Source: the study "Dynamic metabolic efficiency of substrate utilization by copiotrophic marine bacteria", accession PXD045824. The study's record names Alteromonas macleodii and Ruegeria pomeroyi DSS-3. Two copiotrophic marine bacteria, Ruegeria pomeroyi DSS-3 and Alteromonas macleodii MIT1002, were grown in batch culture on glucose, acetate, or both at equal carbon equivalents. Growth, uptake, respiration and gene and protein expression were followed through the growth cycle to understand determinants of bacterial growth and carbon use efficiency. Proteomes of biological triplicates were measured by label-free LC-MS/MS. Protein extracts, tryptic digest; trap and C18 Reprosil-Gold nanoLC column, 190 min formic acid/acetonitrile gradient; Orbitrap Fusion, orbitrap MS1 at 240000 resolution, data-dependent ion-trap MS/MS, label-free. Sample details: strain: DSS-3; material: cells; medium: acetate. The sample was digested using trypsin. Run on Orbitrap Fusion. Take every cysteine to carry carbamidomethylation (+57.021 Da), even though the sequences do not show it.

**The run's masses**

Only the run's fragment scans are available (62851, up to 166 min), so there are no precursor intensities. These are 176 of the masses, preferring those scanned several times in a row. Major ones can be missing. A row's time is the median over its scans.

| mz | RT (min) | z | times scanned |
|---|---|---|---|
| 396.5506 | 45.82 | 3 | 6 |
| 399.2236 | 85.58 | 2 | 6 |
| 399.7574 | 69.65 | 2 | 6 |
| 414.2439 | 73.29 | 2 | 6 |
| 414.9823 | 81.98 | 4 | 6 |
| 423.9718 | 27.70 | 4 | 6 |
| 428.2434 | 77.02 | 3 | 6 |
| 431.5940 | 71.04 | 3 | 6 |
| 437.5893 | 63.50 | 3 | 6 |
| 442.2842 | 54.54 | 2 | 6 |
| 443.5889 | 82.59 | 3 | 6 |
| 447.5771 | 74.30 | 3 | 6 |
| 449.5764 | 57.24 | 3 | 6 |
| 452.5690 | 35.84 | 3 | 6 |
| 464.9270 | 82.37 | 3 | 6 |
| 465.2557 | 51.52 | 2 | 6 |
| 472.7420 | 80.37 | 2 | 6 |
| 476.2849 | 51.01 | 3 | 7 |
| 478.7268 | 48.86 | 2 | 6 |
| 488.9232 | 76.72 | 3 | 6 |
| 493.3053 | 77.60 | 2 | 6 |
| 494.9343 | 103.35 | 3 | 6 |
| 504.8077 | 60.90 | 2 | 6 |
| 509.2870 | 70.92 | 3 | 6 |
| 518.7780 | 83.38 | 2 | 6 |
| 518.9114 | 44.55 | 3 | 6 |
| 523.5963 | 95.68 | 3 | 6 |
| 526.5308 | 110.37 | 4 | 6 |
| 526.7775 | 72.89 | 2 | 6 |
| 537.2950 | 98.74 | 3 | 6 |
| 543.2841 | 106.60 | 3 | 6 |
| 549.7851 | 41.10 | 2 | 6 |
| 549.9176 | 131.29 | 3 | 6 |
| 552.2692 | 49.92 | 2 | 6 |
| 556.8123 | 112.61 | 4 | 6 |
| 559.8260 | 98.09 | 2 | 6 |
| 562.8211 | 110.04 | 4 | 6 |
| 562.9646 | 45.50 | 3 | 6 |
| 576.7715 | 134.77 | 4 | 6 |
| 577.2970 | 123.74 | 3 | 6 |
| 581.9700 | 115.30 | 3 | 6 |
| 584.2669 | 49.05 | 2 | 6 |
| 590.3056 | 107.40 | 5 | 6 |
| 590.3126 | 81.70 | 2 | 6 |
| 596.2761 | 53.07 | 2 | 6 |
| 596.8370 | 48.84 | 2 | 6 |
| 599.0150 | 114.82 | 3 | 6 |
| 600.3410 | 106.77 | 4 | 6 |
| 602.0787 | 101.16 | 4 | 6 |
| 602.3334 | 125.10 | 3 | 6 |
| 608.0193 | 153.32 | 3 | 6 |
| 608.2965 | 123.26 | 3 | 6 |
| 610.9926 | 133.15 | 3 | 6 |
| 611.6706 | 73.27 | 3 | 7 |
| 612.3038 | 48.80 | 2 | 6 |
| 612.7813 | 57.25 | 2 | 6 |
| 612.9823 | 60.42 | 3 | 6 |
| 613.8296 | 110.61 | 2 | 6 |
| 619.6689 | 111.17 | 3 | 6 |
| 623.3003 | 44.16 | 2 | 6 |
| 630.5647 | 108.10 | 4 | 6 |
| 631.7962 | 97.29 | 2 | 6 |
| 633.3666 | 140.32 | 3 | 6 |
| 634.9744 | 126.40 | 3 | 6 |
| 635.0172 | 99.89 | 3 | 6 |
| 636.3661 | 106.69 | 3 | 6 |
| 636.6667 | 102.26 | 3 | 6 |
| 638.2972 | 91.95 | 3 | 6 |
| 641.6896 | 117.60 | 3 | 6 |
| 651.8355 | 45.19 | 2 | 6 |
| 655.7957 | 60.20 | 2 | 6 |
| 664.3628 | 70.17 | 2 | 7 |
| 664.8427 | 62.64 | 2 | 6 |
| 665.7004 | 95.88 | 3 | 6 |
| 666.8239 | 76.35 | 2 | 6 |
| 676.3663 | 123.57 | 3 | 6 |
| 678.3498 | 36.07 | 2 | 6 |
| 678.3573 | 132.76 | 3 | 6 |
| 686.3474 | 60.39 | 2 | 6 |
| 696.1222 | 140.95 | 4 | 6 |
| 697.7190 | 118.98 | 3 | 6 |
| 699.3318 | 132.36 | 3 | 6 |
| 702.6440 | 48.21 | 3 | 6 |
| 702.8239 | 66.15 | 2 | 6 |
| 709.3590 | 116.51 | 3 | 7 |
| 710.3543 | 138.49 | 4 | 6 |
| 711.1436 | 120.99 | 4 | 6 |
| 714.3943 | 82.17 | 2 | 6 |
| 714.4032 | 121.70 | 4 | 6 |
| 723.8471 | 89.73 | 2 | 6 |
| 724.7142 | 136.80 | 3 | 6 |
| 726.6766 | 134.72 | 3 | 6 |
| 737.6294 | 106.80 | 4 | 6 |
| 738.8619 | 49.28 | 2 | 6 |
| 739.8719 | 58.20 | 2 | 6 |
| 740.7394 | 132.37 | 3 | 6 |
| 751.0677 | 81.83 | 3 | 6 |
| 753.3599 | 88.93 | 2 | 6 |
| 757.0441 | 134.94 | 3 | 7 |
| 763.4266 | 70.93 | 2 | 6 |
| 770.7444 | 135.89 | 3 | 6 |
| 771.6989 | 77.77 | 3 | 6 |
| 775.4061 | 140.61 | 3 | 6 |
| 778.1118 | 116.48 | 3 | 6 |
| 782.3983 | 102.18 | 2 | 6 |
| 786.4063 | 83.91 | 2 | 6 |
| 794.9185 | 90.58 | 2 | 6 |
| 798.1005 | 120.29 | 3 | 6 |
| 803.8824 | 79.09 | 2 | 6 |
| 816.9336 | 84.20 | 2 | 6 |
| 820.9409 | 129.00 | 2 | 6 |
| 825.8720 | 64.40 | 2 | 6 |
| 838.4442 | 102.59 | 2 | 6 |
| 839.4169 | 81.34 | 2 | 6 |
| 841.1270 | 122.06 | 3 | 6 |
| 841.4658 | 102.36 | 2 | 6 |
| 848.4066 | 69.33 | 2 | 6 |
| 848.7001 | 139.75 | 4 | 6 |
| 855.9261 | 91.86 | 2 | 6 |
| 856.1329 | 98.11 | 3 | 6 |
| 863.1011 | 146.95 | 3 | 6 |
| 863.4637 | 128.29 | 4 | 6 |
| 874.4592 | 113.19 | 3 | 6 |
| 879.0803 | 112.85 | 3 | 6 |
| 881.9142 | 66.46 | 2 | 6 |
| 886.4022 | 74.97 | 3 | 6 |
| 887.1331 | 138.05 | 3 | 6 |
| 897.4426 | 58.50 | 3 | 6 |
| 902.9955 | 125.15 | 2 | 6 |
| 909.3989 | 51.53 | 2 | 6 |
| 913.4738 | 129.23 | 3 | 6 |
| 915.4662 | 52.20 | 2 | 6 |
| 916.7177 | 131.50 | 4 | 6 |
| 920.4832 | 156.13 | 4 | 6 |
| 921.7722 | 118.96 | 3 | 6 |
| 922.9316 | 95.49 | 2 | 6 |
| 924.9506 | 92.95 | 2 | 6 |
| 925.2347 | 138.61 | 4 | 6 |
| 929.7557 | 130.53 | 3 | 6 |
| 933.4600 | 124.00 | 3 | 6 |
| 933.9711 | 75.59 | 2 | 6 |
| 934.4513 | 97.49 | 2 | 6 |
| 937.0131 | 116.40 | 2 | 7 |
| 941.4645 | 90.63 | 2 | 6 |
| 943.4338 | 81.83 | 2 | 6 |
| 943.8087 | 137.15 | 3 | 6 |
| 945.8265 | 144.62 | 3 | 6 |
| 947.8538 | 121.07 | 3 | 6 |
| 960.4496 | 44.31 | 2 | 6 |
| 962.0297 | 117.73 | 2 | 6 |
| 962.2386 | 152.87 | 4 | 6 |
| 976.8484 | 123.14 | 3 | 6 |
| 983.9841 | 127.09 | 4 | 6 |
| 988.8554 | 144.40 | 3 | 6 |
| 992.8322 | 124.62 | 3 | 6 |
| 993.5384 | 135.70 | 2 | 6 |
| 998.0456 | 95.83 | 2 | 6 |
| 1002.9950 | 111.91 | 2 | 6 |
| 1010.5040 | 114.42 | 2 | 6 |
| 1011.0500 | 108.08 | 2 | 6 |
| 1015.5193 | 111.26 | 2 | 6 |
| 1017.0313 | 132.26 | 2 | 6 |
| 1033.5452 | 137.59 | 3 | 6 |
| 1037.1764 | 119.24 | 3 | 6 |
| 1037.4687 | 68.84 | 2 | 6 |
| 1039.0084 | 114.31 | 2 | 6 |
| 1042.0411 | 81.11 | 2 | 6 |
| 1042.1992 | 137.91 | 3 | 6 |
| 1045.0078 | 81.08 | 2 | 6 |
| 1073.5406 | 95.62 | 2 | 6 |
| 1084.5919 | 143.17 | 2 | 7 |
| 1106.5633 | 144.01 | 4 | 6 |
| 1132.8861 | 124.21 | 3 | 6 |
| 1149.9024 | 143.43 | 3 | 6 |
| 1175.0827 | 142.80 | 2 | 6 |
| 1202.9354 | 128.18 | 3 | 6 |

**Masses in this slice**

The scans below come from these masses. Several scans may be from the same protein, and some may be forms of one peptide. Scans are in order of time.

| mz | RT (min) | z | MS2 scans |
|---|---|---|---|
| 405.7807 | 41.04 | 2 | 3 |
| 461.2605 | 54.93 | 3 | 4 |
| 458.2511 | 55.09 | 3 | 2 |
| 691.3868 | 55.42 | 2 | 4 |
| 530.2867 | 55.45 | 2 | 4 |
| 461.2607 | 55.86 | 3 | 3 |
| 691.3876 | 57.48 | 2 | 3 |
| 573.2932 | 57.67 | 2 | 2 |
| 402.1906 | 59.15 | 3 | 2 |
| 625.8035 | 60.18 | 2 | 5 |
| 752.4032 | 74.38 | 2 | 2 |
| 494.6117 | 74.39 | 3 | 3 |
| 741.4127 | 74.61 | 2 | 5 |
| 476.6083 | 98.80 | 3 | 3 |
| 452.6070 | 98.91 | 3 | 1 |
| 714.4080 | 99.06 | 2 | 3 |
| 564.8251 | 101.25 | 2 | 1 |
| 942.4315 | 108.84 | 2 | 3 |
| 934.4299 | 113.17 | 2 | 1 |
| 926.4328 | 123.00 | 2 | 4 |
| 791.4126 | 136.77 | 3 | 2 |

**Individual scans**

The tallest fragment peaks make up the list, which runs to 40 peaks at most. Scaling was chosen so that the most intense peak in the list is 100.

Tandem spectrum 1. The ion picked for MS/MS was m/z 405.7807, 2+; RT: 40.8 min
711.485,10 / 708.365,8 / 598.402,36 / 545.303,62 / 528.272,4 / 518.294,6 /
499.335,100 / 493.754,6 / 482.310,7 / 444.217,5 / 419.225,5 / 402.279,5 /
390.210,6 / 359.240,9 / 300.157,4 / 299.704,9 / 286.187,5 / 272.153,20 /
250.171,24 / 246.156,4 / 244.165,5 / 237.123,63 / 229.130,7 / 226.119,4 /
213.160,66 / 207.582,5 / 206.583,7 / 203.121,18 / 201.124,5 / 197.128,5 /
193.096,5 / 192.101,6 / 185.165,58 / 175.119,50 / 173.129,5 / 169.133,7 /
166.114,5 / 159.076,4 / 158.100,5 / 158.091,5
Peak annotations: {"y1-NH3": 158.091, "internal VP-CO": 169.133, "y1": 175.119, "a2": 185.165, "internal VP": 197.128, "b2": 213.160, "y4^2+": 250.171, "y2-NH3": 286.187, "y5^2+": 299.704, "y3": 402.279, "y4-NH3": 482.310, "y4": 499.335, "y5": 598.402, "y6": 711.485}
Best match: VLVPVKR - firm, 99%
From: Electron transfer flavoprotein subunit beta (etfB, Q5LVI1)

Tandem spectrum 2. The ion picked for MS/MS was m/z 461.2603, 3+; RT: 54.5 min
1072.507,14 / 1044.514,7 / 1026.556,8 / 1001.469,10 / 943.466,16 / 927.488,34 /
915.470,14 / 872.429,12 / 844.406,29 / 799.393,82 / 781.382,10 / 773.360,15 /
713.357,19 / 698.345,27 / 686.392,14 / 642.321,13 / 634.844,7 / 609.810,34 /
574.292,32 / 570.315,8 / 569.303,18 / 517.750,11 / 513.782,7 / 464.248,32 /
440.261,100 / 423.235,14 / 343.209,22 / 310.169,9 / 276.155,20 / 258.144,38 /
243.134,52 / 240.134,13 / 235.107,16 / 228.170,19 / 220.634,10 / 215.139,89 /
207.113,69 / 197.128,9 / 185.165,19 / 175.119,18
Peak annotations: {"y1": 175.119, "a2": 215.139, "y4^2+": 220.634, "internal VK": 228.170, "b2": 243.134, "y3": 343.209, "y4-NH3": 423.235, "y4": 440.261, "y8^2+": 464.248, "y9^2+": 513.782, "y5": 569.303, "y11^2+": 634.844, "y6": 698.345, "y7-H2O": 781.382, "y7": 799.393, "y8": 927.488, "y9": 1026.556}
Best match: LEIVKTEEPPAR - firm, 99%
From: Electron transfer flavoprotein subunit beta (etfB, Q5LVI1)

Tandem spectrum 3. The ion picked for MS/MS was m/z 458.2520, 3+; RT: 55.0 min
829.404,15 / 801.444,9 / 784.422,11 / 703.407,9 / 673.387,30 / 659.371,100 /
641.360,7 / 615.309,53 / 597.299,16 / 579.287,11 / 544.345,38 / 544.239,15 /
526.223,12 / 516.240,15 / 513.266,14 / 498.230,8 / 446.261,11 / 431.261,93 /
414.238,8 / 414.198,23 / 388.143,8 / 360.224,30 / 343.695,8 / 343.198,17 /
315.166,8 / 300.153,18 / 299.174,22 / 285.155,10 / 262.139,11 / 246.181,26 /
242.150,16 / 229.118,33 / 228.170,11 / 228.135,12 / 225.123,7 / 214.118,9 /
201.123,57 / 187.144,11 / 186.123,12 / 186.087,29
Peak annotations: {"internal AN": 186.087, "internal NV-CO": 186.123, "internal DL-CO": 201.123, "internal NV": 214.118, "b2": 228.170, "internal DL": 229.118, "y2": 246.181, "internal ANV": 285.155, "internal LAN": 299.174, "internal DLA": 300.153, "internal KAD": 315.166, "y3-NH3": 343.198, "y3": 360.224, "internal DLAN": 414.198, "b4": 414.238, "y4": 431.261, "y5": 544.345, "b7-H2O": 597.299, "b7": 615.309, "y6-H2O": 641.360, "y6": 659.371, "b9": 829.404}
Best match: VKADGSGVDLANVK - firm, 99%
From: Electron transfer flavoprotein subunit beta (etfB, Q5LVI1)

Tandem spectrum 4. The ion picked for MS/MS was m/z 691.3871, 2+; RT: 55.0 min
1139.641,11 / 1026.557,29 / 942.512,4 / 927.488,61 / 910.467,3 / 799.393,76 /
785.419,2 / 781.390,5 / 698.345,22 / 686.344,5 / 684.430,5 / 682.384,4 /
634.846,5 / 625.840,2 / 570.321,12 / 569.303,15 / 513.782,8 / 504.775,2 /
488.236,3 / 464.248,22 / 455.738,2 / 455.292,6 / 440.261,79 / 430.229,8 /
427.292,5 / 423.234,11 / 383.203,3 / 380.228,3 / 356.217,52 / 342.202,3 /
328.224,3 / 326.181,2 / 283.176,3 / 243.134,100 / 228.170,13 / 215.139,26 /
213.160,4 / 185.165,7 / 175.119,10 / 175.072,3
The same neutral mass as scan 2, in a different charge state and at about the same time. Recurring here: that scan's y5, y6, y7, y8, y8^2+, y9, y9^2+ and y11^2+.
Peak annotations: {"y1": 175.119, "internal IV-CO": 185.165, "internal IV": 213.160, "a2": 215.139, "internal VK": 228.170, "b2": 243.134, "y3-NH3": 326.181, "a3": 328.224, "internal EIV": 342.202, "b3": 356.217, "y4-NH3": 423.234, "y4": 440.261, "y8-NH3^2+": 455.738, "y8^2+": 464.248, "internal KTEE": 488.236, "y9-H2O^2+": 504.775, "y9^2+": 513.782, "y5": 569.303, "y10^2+": 570.321, "y11-H2O^2+": 625.840, "y11^2+": 634.846, "precursor-H2O^2+": 682.384, "b6": 684.430, "y6": 698.345, "y7-H2O": 781.390, "y7": 799.393, "y8-NH3": 910.467, "y8": 927.488, "b8": 942.512, "y9": 1026.557, "y10": 1139.641}
Best match: LEIVKTEEPPAR - firm, 99%
From: Electron transfer flavoprotein subunit beta (etfB, Q5LVI1)

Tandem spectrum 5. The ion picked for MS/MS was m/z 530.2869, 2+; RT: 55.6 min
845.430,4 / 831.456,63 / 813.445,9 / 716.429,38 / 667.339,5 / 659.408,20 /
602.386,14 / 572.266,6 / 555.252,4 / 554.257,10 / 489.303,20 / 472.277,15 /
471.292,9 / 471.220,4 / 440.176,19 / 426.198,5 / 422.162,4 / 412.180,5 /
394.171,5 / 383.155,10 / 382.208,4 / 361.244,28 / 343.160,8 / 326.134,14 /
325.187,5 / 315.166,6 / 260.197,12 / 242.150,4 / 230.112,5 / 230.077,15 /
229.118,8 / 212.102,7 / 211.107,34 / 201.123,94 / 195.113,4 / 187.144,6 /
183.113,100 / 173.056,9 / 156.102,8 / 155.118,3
Peak annotations: {"internal DG": 173.056, "a2": 201.123, "b2-H2O": 211.107, "internal QT-H2O": 212.102, "b2": 229.118, "internal DGG": 230.077, "internal QT": 230.112, "internal LQ": 242.150, "y2": 260.197, "b3-H2O": 326.134, "internal DGGL": 343.160, "y3": 361.244, "b4-H2O": 383.155, "b5-H2O": 440.176, "y4-H2O": 471.292, "y4-NH3": 472.277, "y4": 489.303, "y5": 602.386, "y6": 659.408, "y7": 716.429, "y8-H2O": 813.445, "y8": 831.456}
Best match: EVDGGLQTIK - firm, 99%
From: Electron transfer flavoprotein subunit beta (etfB, Q5LVI1)

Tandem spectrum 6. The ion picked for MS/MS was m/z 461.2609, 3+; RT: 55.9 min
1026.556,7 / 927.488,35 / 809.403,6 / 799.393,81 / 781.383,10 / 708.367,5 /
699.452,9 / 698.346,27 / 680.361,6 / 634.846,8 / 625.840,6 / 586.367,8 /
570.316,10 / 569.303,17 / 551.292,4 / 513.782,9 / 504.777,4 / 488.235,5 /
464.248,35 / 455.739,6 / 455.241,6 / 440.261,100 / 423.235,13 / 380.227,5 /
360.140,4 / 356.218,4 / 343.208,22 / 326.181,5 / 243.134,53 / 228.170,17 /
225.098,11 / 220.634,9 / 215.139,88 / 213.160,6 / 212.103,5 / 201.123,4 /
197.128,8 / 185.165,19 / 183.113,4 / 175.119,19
The same neutral mass as scan 4, at another charge. Shared peaks include scan 4's y5, y6, y7, y8, y8^2+, y9, y9^2+ and y11^2+.
Peak annotations: {"y1": 175.119, "internal IV-CO": 185.165, "internal IV": 213.160, "a2": 215.139, "y4^2+": 220.634, "internal VK": 228.170, "b2": 243.134, "y3-NH3": 326.181, "y3": 343.208, "b3": 356.218, "internal TEE": 360.140, "y4-NH3": 423.235, "y4": 440.261, "y8-H2O^2+": 455.241, "y8-NH3^2+": 455.739, "y8^2+": 464.248, "internal KTEE": 488.235, "y9-H2O^2+": 504.777, "y9^2+": 513.782, "y5-H2O": 551.292, "y5": 569.303, "y11-H2O^2+": 625.840, "y11^2+": 634.846, "y6": 698.346, "y7-H2O": 781.383, "y7": 799.393, "y8": 927.488, "y9": 1026.556}
Best match: LEIVKTEEPPAR - firm, 99%
From: Electron transfer flavoprotein subunit beta (etfB, Q5LVI1)

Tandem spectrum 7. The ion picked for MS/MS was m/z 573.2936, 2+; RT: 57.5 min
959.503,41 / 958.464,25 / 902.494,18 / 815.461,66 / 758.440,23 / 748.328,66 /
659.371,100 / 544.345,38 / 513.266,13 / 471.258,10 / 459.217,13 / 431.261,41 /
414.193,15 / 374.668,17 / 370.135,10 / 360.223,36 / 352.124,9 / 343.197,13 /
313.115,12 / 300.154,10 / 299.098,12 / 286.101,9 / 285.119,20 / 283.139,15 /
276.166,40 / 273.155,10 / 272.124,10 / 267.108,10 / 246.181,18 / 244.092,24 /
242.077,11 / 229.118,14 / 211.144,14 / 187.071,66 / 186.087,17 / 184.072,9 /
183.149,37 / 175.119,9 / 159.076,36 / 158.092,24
Against scan 3, the neutral mass is about 227.16 Da lighter. The peaks in common include scan 3's y2, y3, y4, y5 and y6. Shifted by that mass: scan 3's b4 to 187.071 (b2 here).
Peak annotations: {"internal AN-CO": 158.092, "a2": 159.076, "internal AN": 186.087, "b2": 187.071, "internal DL": 229.118, "b3": 244.092, "y2": 246.181, "internal GVD": 272.124, "internal DLA": 300.154, "b4-H2O": 313.115, "y3-NH3": 343.197, "y3": 360.223, "b5-H2O": 370.135, "y4": 431.261, "y10-H2O^2+": 471.258, "y5": 544.345, "y6": 659.371, "y7": 758.440, "y8": 815.461, "y9": 902.494}
Best match: ADGSGVDLANVK - firm, 99%
From: Electron transfer flavoprotein subunit beta (etfB, Q5LVI1)

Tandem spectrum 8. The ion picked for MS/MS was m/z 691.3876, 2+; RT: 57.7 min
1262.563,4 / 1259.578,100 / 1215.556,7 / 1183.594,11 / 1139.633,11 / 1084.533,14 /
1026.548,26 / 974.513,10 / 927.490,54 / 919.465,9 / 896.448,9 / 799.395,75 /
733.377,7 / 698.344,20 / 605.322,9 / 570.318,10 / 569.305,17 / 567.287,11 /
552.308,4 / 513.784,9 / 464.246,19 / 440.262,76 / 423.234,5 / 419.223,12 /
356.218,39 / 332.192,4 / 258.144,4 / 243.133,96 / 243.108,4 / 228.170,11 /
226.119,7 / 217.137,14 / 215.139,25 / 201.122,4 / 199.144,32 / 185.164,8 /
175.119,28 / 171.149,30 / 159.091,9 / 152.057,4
The same neutral mass as scan 6, in a different charge state, but 2 min later. Recurring here: that scan's y4, y5, y6, y7, y8, y8^2+, y9 and y9^2+.
Peak annotations: {"y1": 175.119, "a2": 215.139, "internal VK": 228.170, "b2": 243.133, "b3": 356.218, "y4-NH3": 423.234, "y4": 440.262, "y8^2+": 464.246, "y9^2+": 513.784, "y5": 569.305, "y10^2+": 570.318, "y6": 698.344, "y7": 799.395, "y8": 927.490, "y9": 1026.548, "y10": 1139.633}
Best match: LEIVKTEEPPAR - firm, 99%
From: Electron transfer flavoprotein subunit beta (etfB, Q5LVI1)

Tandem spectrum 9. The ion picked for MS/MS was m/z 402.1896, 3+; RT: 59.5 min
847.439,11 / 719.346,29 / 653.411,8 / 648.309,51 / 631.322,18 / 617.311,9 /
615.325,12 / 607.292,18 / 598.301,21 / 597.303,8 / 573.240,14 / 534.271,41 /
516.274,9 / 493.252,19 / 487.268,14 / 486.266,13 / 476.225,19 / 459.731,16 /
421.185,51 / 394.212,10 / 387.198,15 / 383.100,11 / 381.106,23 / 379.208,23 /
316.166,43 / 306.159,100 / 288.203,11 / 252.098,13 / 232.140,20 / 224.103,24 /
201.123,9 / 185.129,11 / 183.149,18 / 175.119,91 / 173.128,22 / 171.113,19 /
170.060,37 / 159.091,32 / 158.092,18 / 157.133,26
Peak annotations: -
Best match: none found

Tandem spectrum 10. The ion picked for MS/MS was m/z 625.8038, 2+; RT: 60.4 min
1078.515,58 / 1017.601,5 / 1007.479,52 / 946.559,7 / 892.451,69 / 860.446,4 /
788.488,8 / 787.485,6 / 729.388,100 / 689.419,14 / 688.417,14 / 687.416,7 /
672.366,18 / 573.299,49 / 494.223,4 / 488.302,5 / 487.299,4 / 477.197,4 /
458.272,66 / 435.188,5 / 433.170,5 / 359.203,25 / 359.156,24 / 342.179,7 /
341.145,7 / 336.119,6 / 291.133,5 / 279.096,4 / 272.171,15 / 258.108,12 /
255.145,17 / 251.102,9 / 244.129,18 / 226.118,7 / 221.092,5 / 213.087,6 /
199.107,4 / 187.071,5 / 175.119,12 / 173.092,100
Peak annotations: {"b2": 173.092, "y1": 175.119, "internal AD": 187.071, "internal YG": 221.092, "b3-H2O": 226.118, "b3": 244.129, "internal DY-CO": 251.102, "y2-NH3": 255.145, "internal AAD": 258.108, "y2": 272.171, "internal DY": 279.096, "internal DYG": 336.119, "b4-H2O": 341.145, "y3-NH3": 342.179, "b4": 359.156, "y3": 359.203, "internal DYGV": 435.188, "y4": 458.272, "y5": 573.299, "y6": 672.366, "y7": 729.388, "y8": 892.451, "y9": 1007.479, "y10": 1078.515}
Best match: TAADYGVDVSPR - firm, 99%
From: Electron transfer flavoprotein subunit beta (etfB, Q5LVI1)

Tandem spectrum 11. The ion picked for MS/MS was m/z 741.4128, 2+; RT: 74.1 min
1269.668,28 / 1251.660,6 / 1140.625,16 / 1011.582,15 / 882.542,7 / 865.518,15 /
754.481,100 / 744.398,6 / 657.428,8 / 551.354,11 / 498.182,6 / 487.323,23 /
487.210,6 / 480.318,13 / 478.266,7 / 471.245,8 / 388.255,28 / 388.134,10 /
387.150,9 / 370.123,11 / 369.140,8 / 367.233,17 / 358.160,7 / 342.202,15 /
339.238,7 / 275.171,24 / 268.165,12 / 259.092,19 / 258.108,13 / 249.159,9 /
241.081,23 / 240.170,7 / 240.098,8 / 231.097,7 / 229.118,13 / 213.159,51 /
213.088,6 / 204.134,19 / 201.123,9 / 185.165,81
Peak annotations: {"a2": 185.165, "internal VE-CO": 201.123, "y2": 204.134, "b2": 213.159, "internal VE": 229.118, "internal EE-CO": 231.097, "internal EQ-H2O": 240.098, "internal EE-H2O": 241.081, "internal EQ": 258.108, "internal EE": 259.092, "internal PGI": 268.165, "y3": 275.171, "b3": 342.202, "internal VEE": 358.160, "internal PGIV": 367.233, "internal EEQ-H2O": 369.140, "internal EEE-H2O": 370.123, "internal EEQ": 387.150, "internal EEE": 388.134, "y4": 388.255, "b4": 471.245, "internal PGIVL": 480.318, "y5": 487.323, "internal PGIVLA": 551.354, "y7": 657.428, "y8": 754.481, "y9-NH3": 865.518, "y9": 882.542, "y10": 1011.582, "y11": 1140.625, "y12-H2O": 1251.660, "y12": 1269.668}
Best match: IVEEEQPGIVLAGK - firm, 99%
From: Electron transfer flavoprotein subunit beta (etfB, Q5LVI1)

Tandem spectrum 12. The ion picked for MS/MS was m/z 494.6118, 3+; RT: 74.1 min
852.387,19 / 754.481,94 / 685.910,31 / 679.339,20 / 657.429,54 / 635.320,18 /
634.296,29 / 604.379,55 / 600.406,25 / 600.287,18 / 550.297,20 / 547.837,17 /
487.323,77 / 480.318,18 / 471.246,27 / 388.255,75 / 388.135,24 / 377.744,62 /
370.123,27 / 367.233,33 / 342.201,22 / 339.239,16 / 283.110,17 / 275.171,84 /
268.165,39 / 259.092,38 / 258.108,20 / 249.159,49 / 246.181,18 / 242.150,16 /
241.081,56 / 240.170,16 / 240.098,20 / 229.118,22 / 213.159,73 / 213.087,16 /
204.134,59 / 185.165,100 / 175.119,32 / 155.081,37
Same neutral mass as scan 11, at another charge and at about the same time. The peaks in common include that scan's b3, b4, y2, y3, y4, y5, y7 and y8.
Peak annotations: {"internal PG": 155.081, "a2": 185.165, "y2": 204.134, "b2": 213.159, "internal VE": 229.118, "internal EQ-H2O": 240.098, "internal EE-H2O": 241.081, "internal LAG": 242.150, "internal EQ": 258.108, "internal EE": 259.092, "internal PGI": 268.165, "y3": 275.171, "b3": 342.201, "internal PGIV": 367.233, "internal EEE-H2O": 370.123, "y8^2+": 377.744, "internal EEE": 388.135, "y4": 388.255, "b4": 471.246, "internal PGIVL": 480.318, "y5": 487.323, "b5": 600.287, "y6": 600.406, "y7": 657.429, "y8": 754.481}
Best match: IVEEEQPGIVLAGK - firm, 99%
From: Electron transfer flavoprotein subunit beta (etfB, Q5LVI1)

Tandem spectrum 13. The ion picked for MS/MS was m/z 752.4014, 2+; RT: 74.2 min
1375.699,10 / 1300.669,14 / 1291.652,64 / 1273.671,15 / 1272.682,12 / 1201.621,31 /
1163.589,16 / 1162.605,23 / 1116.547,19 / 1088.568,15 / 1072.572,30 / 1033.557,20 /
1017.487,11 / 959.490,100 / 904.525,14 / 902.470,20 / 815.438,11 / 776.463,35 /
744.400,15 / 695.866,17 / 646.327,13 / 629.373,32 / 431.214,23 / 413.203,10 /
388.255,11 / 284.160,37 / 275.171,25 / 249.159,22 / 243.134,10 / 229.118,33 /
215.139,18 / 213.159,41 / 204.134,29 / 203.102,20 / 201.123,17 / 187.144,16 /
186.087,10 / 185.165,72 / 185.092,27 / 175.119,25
Peak annotations: -
Best match: unknown

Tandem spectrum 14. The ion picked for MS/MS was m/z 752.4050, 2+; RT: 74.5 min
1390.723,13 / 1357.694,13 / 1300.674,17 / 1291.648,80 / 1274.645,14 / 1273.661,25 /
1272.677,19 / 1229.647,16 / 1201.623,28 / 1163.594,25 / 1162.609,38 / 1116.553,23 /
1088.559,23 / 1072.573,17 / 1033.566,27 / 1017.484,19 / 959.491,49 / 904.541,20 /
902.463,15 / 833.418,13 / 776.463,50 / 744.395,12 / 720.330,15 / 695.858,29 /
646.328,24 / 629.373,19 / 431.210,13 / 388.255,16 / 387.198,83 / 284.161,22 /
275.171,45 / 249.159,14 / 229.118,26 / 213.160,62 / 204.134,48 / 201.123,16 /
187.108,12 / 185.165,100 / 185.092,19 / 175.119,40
Relative to scan 12, this peptide measures about 21.98 Da heavier. The peaks in common include that scan's b2, y2, y3 and y4.
Peak annotations: {"a2": 185.165, "y2-NH3": 187.108, "internal VE-CO": 201.123, "y2": 204.134, "b2": 213.160, "internal VE": 229.118, "y3": 275.171, "y4": 388.255, "y12^2+": 646.328, "y13^2+": 695.858, "b9": 1017.484, "y10": 1033.566, "a10": 1088.559, "b10": 1116.553, "y11": 1162.609, "b11": 1229.647, "a12": 1272.677, "y12": 1291.648, "b12": 1300.674, "b13": 1357.694, "y13": 1390.723}
Best match: IVEEEQPGIVLAGK + a sodium ion in place of a proton (+21.982 Da) (site open) - good, 90%
From: Electron transfer flavoprotein subunit beta (etfB, Q5LVI1)

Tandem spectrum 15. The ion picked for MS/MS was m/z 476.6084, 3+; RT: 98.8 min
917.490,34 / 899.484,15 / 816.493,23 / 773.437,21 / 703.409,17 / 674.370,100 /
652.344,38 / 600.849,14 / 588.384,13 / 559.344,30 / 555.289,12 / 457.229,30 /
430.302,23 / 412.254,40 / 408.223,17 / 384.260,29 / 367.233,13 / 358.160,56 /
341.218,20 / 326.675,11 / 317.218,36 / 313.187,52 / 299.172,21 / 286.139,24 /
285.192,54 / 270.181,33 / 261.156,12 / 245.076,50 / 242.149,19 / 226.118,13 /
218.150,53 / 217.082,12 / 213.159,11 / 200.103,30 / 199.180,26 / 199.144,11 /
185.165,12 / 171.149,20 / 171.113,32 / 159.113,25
Peak annotations: {"y3^2+": 159.113, "internal GI": 171.113, "internal VV-CO": 171.149, "internal IV-CO": 185.165, "internal VV": 199.144, "b3": 200.103, "internal IV": 213.159, "internal DE-CO": 217.082, "y2": 218.150, "internal AGI": 242.149, "internal DE": 245.076, "internal GIV": 270.181, "a4": 285.192, "b4": 313.187, "y3": 317.218, "internal AGIV": 341.218, "internal DEL": 358.160, "a5": 384.260, "b5": 412.254, "y4": 430.302, "internal VDEL": 457.229, "y5": 559.344, "y6": 674.370, "y7": 773.437, "y9-H2O": 899.484, "y9": 917.490}
Best match: AAGIVVGSVDELVAK - firm, 99%
From: Electron transfer flavoprotein subunit beta (etfB, Q5LVI1)
Probable second peptide in the scan: ADLPFFGGK [z=2] - y3 261.156, y4 408.223, y5 555.289, y6 652.344

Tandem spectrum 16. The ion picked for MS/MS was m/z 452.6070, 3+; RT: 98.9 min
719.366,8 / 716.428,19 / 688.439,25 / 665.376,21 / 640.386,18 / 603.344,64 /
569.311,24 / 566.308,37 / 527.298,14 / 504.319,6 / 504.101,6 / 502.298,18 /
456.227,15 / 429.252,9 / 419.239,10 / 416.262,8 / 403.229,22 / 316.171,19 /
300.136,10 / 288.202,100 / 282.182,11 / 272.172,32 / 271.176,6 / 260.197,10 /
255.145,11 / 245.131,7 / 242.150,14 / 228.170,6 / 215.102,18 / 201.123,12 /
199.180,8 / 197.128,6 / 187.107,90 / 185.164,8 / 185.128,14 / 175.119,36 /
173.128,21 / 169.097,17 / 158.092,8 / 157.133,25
Peak annotations: {"y1-NH3": 158.092, "y1": 175.119, "b2": 228.170, "b5-H2O^2+": 255.145, "y2-NH3": 271.176, "internal PAI": 282.182, "y2": 288.202, "internal MPA": 300.136, "y3": 403.229, "y4": 502.298, "b5": 527.298, "y5": 603.344, "b6": 640.386, "y6": 716.428}
Best match: VKMPAIITVDLR - firm, 99%
From: Electron transfer flavoprotein subunit beta (etfB, Q5LVI1)

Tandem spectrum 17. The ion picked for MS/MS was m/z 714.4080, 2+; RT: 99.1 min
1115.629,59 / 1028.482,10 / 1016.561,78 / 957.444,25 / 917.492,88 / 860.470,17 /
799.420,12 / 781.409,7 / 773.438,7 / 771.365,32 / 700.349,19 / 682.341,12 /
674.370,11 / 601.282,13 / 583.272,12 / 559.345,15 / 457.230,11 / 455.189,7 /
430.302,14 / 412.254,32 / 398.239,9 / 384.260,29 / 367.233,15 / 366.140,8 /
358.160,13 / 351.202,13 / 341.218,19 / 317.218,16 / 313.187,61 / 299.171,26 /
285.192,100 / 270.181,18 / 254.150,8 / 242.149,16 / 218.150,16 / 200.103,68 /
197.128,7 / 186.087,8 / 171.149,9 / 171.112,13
The same neutral mass as scan 15, at another charge and at about the same time. Recurring here: scan 15's b5, y2, y3, y4, y5, y6, y7 and y9.
Peak annotations: {"internal GI": 171.112, "b3": 200.103, "y2": 218.150, "internal AGI": 242.149, "internal GIV": 270.181, "a4": 285.192, "b4": 313.187, "y3": 317.218, "internal AGIV": 341.218, "internal DEL": 358.160, "a5": 384.260, "b5": 412.254, "y4": 430.302, "internal VDEL": 457.230, "y5": 559.345, "y6": 674.370, "y7": 773.438, "y8": 860.470, "y9": 917.492, "y10": 1016.561, "y11": 1115.629}
Best match: AAGIVVGSVDELVAK - firm, 99%
From: Electron transfer flavoprotein subunit beta (etfB, Q5LVI1)

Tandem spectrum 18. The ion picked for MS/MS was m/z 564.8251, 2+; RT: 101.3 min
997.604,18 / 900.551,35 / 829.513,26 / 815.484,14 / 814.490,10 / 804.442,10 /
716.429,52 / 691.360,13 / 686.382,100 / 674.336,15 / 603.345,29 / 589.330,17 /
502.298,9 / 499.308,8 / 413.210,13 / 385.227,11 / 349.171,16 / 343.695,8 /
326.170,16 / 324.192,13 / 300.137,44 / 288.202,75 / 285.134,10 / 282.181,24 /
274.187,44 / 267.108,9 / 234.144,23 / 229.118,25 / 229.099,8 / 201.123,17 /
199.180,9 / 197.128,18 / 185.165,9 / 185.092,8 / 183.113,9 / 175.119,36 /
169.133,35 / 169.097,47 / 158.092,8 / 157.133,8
Relative to scan 16, this peptide measures about 227.16 Da lighter. The peaks in common include scan 16's y1, y2, y4, y5 and y6. Shifted by that mass: scan 16's b5 to 300.137 (b3 here).
Peak annotations: {"y1-NH3": 158.092, "y1": 175.119, "b2": 229.099, "internal PAI": 282.181, "y2": 288.202, "b3": 300.137, "y9^2+": 499.308, "y4": 502.298, "y5": 603.345, "y6": 716.429, "y7": 829.513, "y8": 900.551, "y9": 997.604}
Best match: MPAIITVDLR - firm, 99%
From: Electron transfer flavoprotein subunit beta (etfB, Q5LVI1)

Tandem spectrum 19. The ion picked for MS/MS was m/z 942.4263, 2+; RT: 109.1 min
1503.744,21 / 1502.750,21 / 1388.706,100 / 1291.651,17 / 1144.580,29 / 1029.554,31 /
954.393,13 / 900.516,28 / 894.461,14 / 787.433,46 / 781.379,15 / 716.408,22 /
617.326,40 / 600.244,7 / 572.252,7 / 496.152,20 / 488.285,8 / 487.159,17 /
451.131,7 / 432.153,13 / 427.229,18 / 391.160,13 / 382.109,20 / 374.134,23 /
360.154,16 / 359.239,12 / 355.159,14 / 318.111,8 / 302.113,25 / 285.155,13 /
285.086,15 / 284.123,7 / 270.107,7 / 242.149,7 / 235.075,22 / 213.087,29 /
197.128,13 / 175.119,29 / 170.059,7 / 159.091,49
Peak annotations: {"y1": 175.119, "b2": 235.075, "b3-CH4SO": 318.111, "y3": 359.239, "internal PFD": 360.154, "b3": 382.109, "b4-CH4SO": 432.153, "y4": 488.285, "b4": 496.152, "y5": 617.326, "y7": 787.433, "y8": 900.516, "y9": 1029.554, "y10": 1144.580, "y11": 1291.651, "y12": 1388.706, "y13": 1502.750, "y13 iso1": 1503.744}
Best match: M(ox)SM(ox)NPFDEIAVEEAIR - firm, 99%
From: Electron transfer flavoprotein subunit beta (etfB, Q5LVI1)
Probable second peptide in the scan: AAVGQPDAAICGGPDIWDA [z=2] - b3 242.149, y3 391.160, b5 427.229, b9 781.379

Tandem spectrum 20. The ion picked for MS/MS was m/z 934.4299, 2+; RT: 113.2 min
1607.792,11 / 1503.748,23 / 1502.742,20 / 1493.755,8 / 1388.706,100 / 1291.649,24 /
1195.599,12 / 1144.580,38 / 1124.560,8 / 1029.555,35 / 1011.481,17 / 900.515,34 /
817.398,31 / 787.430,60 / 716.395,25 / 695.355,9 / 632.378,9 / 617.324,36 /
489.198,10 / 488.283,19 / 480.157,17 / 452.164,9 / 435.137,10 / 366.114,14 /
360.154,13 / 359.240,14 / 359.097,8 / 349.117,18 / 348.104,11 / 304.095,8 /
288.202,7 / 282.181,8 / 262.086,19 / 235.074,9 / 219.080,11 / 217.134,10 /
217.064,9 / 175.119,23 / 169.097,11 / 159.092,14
Against scan 19, the neutral mass is about 15.99 Da lighter. Recurring here: that scan's y5, y7, y8, y9, y10, y11, y12 and y13. Shifted by that mass: that scan's b3 to 366.114, b4 to 480.157.
Peak annotations: {"y1": 175.119, "b2-H2O": 217.064, "internal SM": 219.080, "b2": 235.074, "y2": 288.202, "b3-H2O": 348.104, "y3": 359.240, "internal PFD": 360.154, "b3": 366.114, "a4": 452.164, "b4": 480.157, "y4": 488.283, "internal PFDE": 489.198, "y5": 617.324, "y6": 716.395, "y7": 787.430, "y14^2+": 817.398, "y8": 900.515, "y9": 1029.555, "y10": 1144.580, "y11": 1291.649, "y12": 1388.706, "y13": 1502.742, "y13 iso1": 1503.748}
Best match: M(ox)SMNPFDEIAVEEAIR - good, 95%
From: Electron transfer flavoprotein subunit beta (etfB, Q5LVI1)

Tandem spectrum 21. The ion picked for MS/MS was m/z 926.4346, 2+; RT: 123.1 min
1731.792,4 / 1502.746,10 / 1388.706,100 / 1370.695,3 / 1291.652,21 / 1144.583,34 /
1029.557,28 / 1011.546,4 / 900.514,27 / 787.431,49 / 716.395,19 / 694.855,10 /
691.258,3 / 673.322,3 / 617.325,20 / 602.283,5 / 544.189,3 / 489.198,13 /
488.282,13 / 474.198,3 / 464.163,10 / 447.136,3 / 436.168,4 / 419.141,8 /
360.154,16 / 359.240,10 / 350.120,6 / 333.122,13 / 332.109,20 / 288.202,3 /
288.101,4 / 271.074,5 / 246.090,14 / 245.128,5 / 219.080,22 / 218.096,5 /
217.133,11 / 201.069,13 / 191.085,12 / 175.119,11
Compared with scan 20, this peptide measures about 15.99 Da lighter. Recurring here: that scan's y6, y7, y8, y9, y10, y11, y12 and y13. Moved by the same mass: that scan's b2 to 219.080, b3 to 350.120, b4 to 464.163.
Peak annotations: {"y1": 175.119, "a2": 191.085, "b2-H2O": 201.069, "internal PF-CO": 217.133, "internal MN-CO": 218.096, "b2": 219.080, "internal PF": 245.128, "internal MN": 246.090, "y2": 288.202, "b3-H2O": 332.109, "internal SMN": 333.122, "b3": 350.120, "y3": 359.240, "internal PFD": 360.154, "a4": 436.168, "b4-NH3": 447.136, "b4": 464.163, "internal NPFD": 474.198, "y4": 488.282, "internal PFDE": 489.198, "b5-NH3": 544.189, "internal PFDEI": 602.283, "y5": 617.325, "internal PFDEIA": 673.322, "b6-NH3": 691.258, "y12^2+": 694.855, "y6": 716.395, "y7": 787.431, "y8": 900.514, "y9-H2O": 1011.546, "y9": 1029.557, "y10": 1144.583, "y11": 1291.652, "y12-H2O": 1370.695, "y12": 1388.706, "y13": 1502.746}
Best match: MSMNPFDEIAVEEAIR - firm, 99%
From: Electron transfer flavoprotein subunit beta (etfB, Q5LVI1)

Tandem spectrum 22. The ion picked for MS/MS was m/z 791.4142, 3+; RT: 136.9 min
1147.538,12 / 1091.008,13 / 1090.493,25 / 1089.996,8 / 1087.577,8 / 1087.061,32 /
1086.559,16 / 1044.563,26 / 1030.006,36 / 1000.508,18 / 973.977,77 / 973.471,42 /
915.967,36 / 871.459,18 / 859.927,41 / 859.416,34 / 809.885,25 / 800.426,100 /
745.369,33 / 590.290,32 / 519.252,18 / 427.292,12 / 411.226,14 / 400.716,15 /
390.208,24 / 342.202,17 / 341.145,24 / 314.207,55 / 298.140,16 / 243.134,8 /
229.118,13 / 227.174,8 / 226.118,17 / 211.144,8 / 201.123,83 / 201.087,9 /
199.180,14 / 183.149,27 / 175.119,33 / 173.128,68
Peak annotations: -
Best match: no peptide assigned

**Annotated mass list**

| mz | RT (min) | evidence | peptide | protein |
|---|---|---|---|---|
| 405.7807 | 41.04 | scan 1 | VLVPVKR | etfB |
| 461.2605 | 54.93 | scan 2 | LEIVKTEEPPAR | etfB |
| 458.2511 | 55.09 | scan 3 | VKADGSGVDLANVK | etfB |
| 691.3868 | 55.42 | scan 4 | LEIVKTEEPPAR | etfB |
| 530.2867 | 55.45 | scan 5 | EVDGGLQTIK | etfB |
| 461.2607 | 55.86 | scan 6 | LEIVKTEEPPAR | etfB |
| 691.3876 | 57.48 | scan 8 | LEIVKTEEPPAR | etfB |
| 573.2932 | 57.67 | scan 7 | ADGSGVDLANVK | etfB |
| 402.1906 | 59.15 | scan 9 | unknown | - |
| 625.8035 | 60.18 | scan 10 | TAADYGVDVSPR | etfB |
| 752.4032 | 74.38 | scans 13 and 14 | IVEEEQPGIVLAGK + a sodium ion in place of a proton (+21.982 Da) (site open) | etfB |
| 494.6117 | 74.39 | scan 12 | IVEEEQPGIVLAGK | etfB |
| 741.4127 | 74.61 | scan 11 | IVEEEQPGIVLAGK | etfB |
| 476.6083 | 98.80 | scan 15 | AAGIVVGSVDELVAK | etfB |
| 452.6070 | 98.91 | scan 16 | VKMPAIITVDLR | etfB |
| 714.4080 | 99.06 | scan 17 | AAGIVVGSVDELVAK | etfB |
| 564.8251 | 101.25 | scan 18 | MPAIITVDLR | etfB |
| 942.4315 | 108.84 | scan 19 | M(ox)SM(ox)NPFDEIAVEEAIR | etfB |
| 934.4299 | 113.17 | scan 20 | M(ox)SMNPFDEIAVEEAIR | etfB |
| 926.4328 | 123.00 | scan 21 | MSMNPFDEIAVEEAIR | etfB |
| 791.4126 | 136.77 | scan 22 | unknown | - |

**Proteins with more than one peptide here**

- Scans 1, 2, 3, 4, 5, 6, 7, 8, 10, 11, 12, 14, 15, 16, 17, 18, 19, 20 and 21: 11 peptides of Electron transfer flavoprotein subunit beta (etfB, Q5LVI1). These scans cover residues 3-9, 19-48, 108-121, 162-183 and 207-245 of its 252 residues.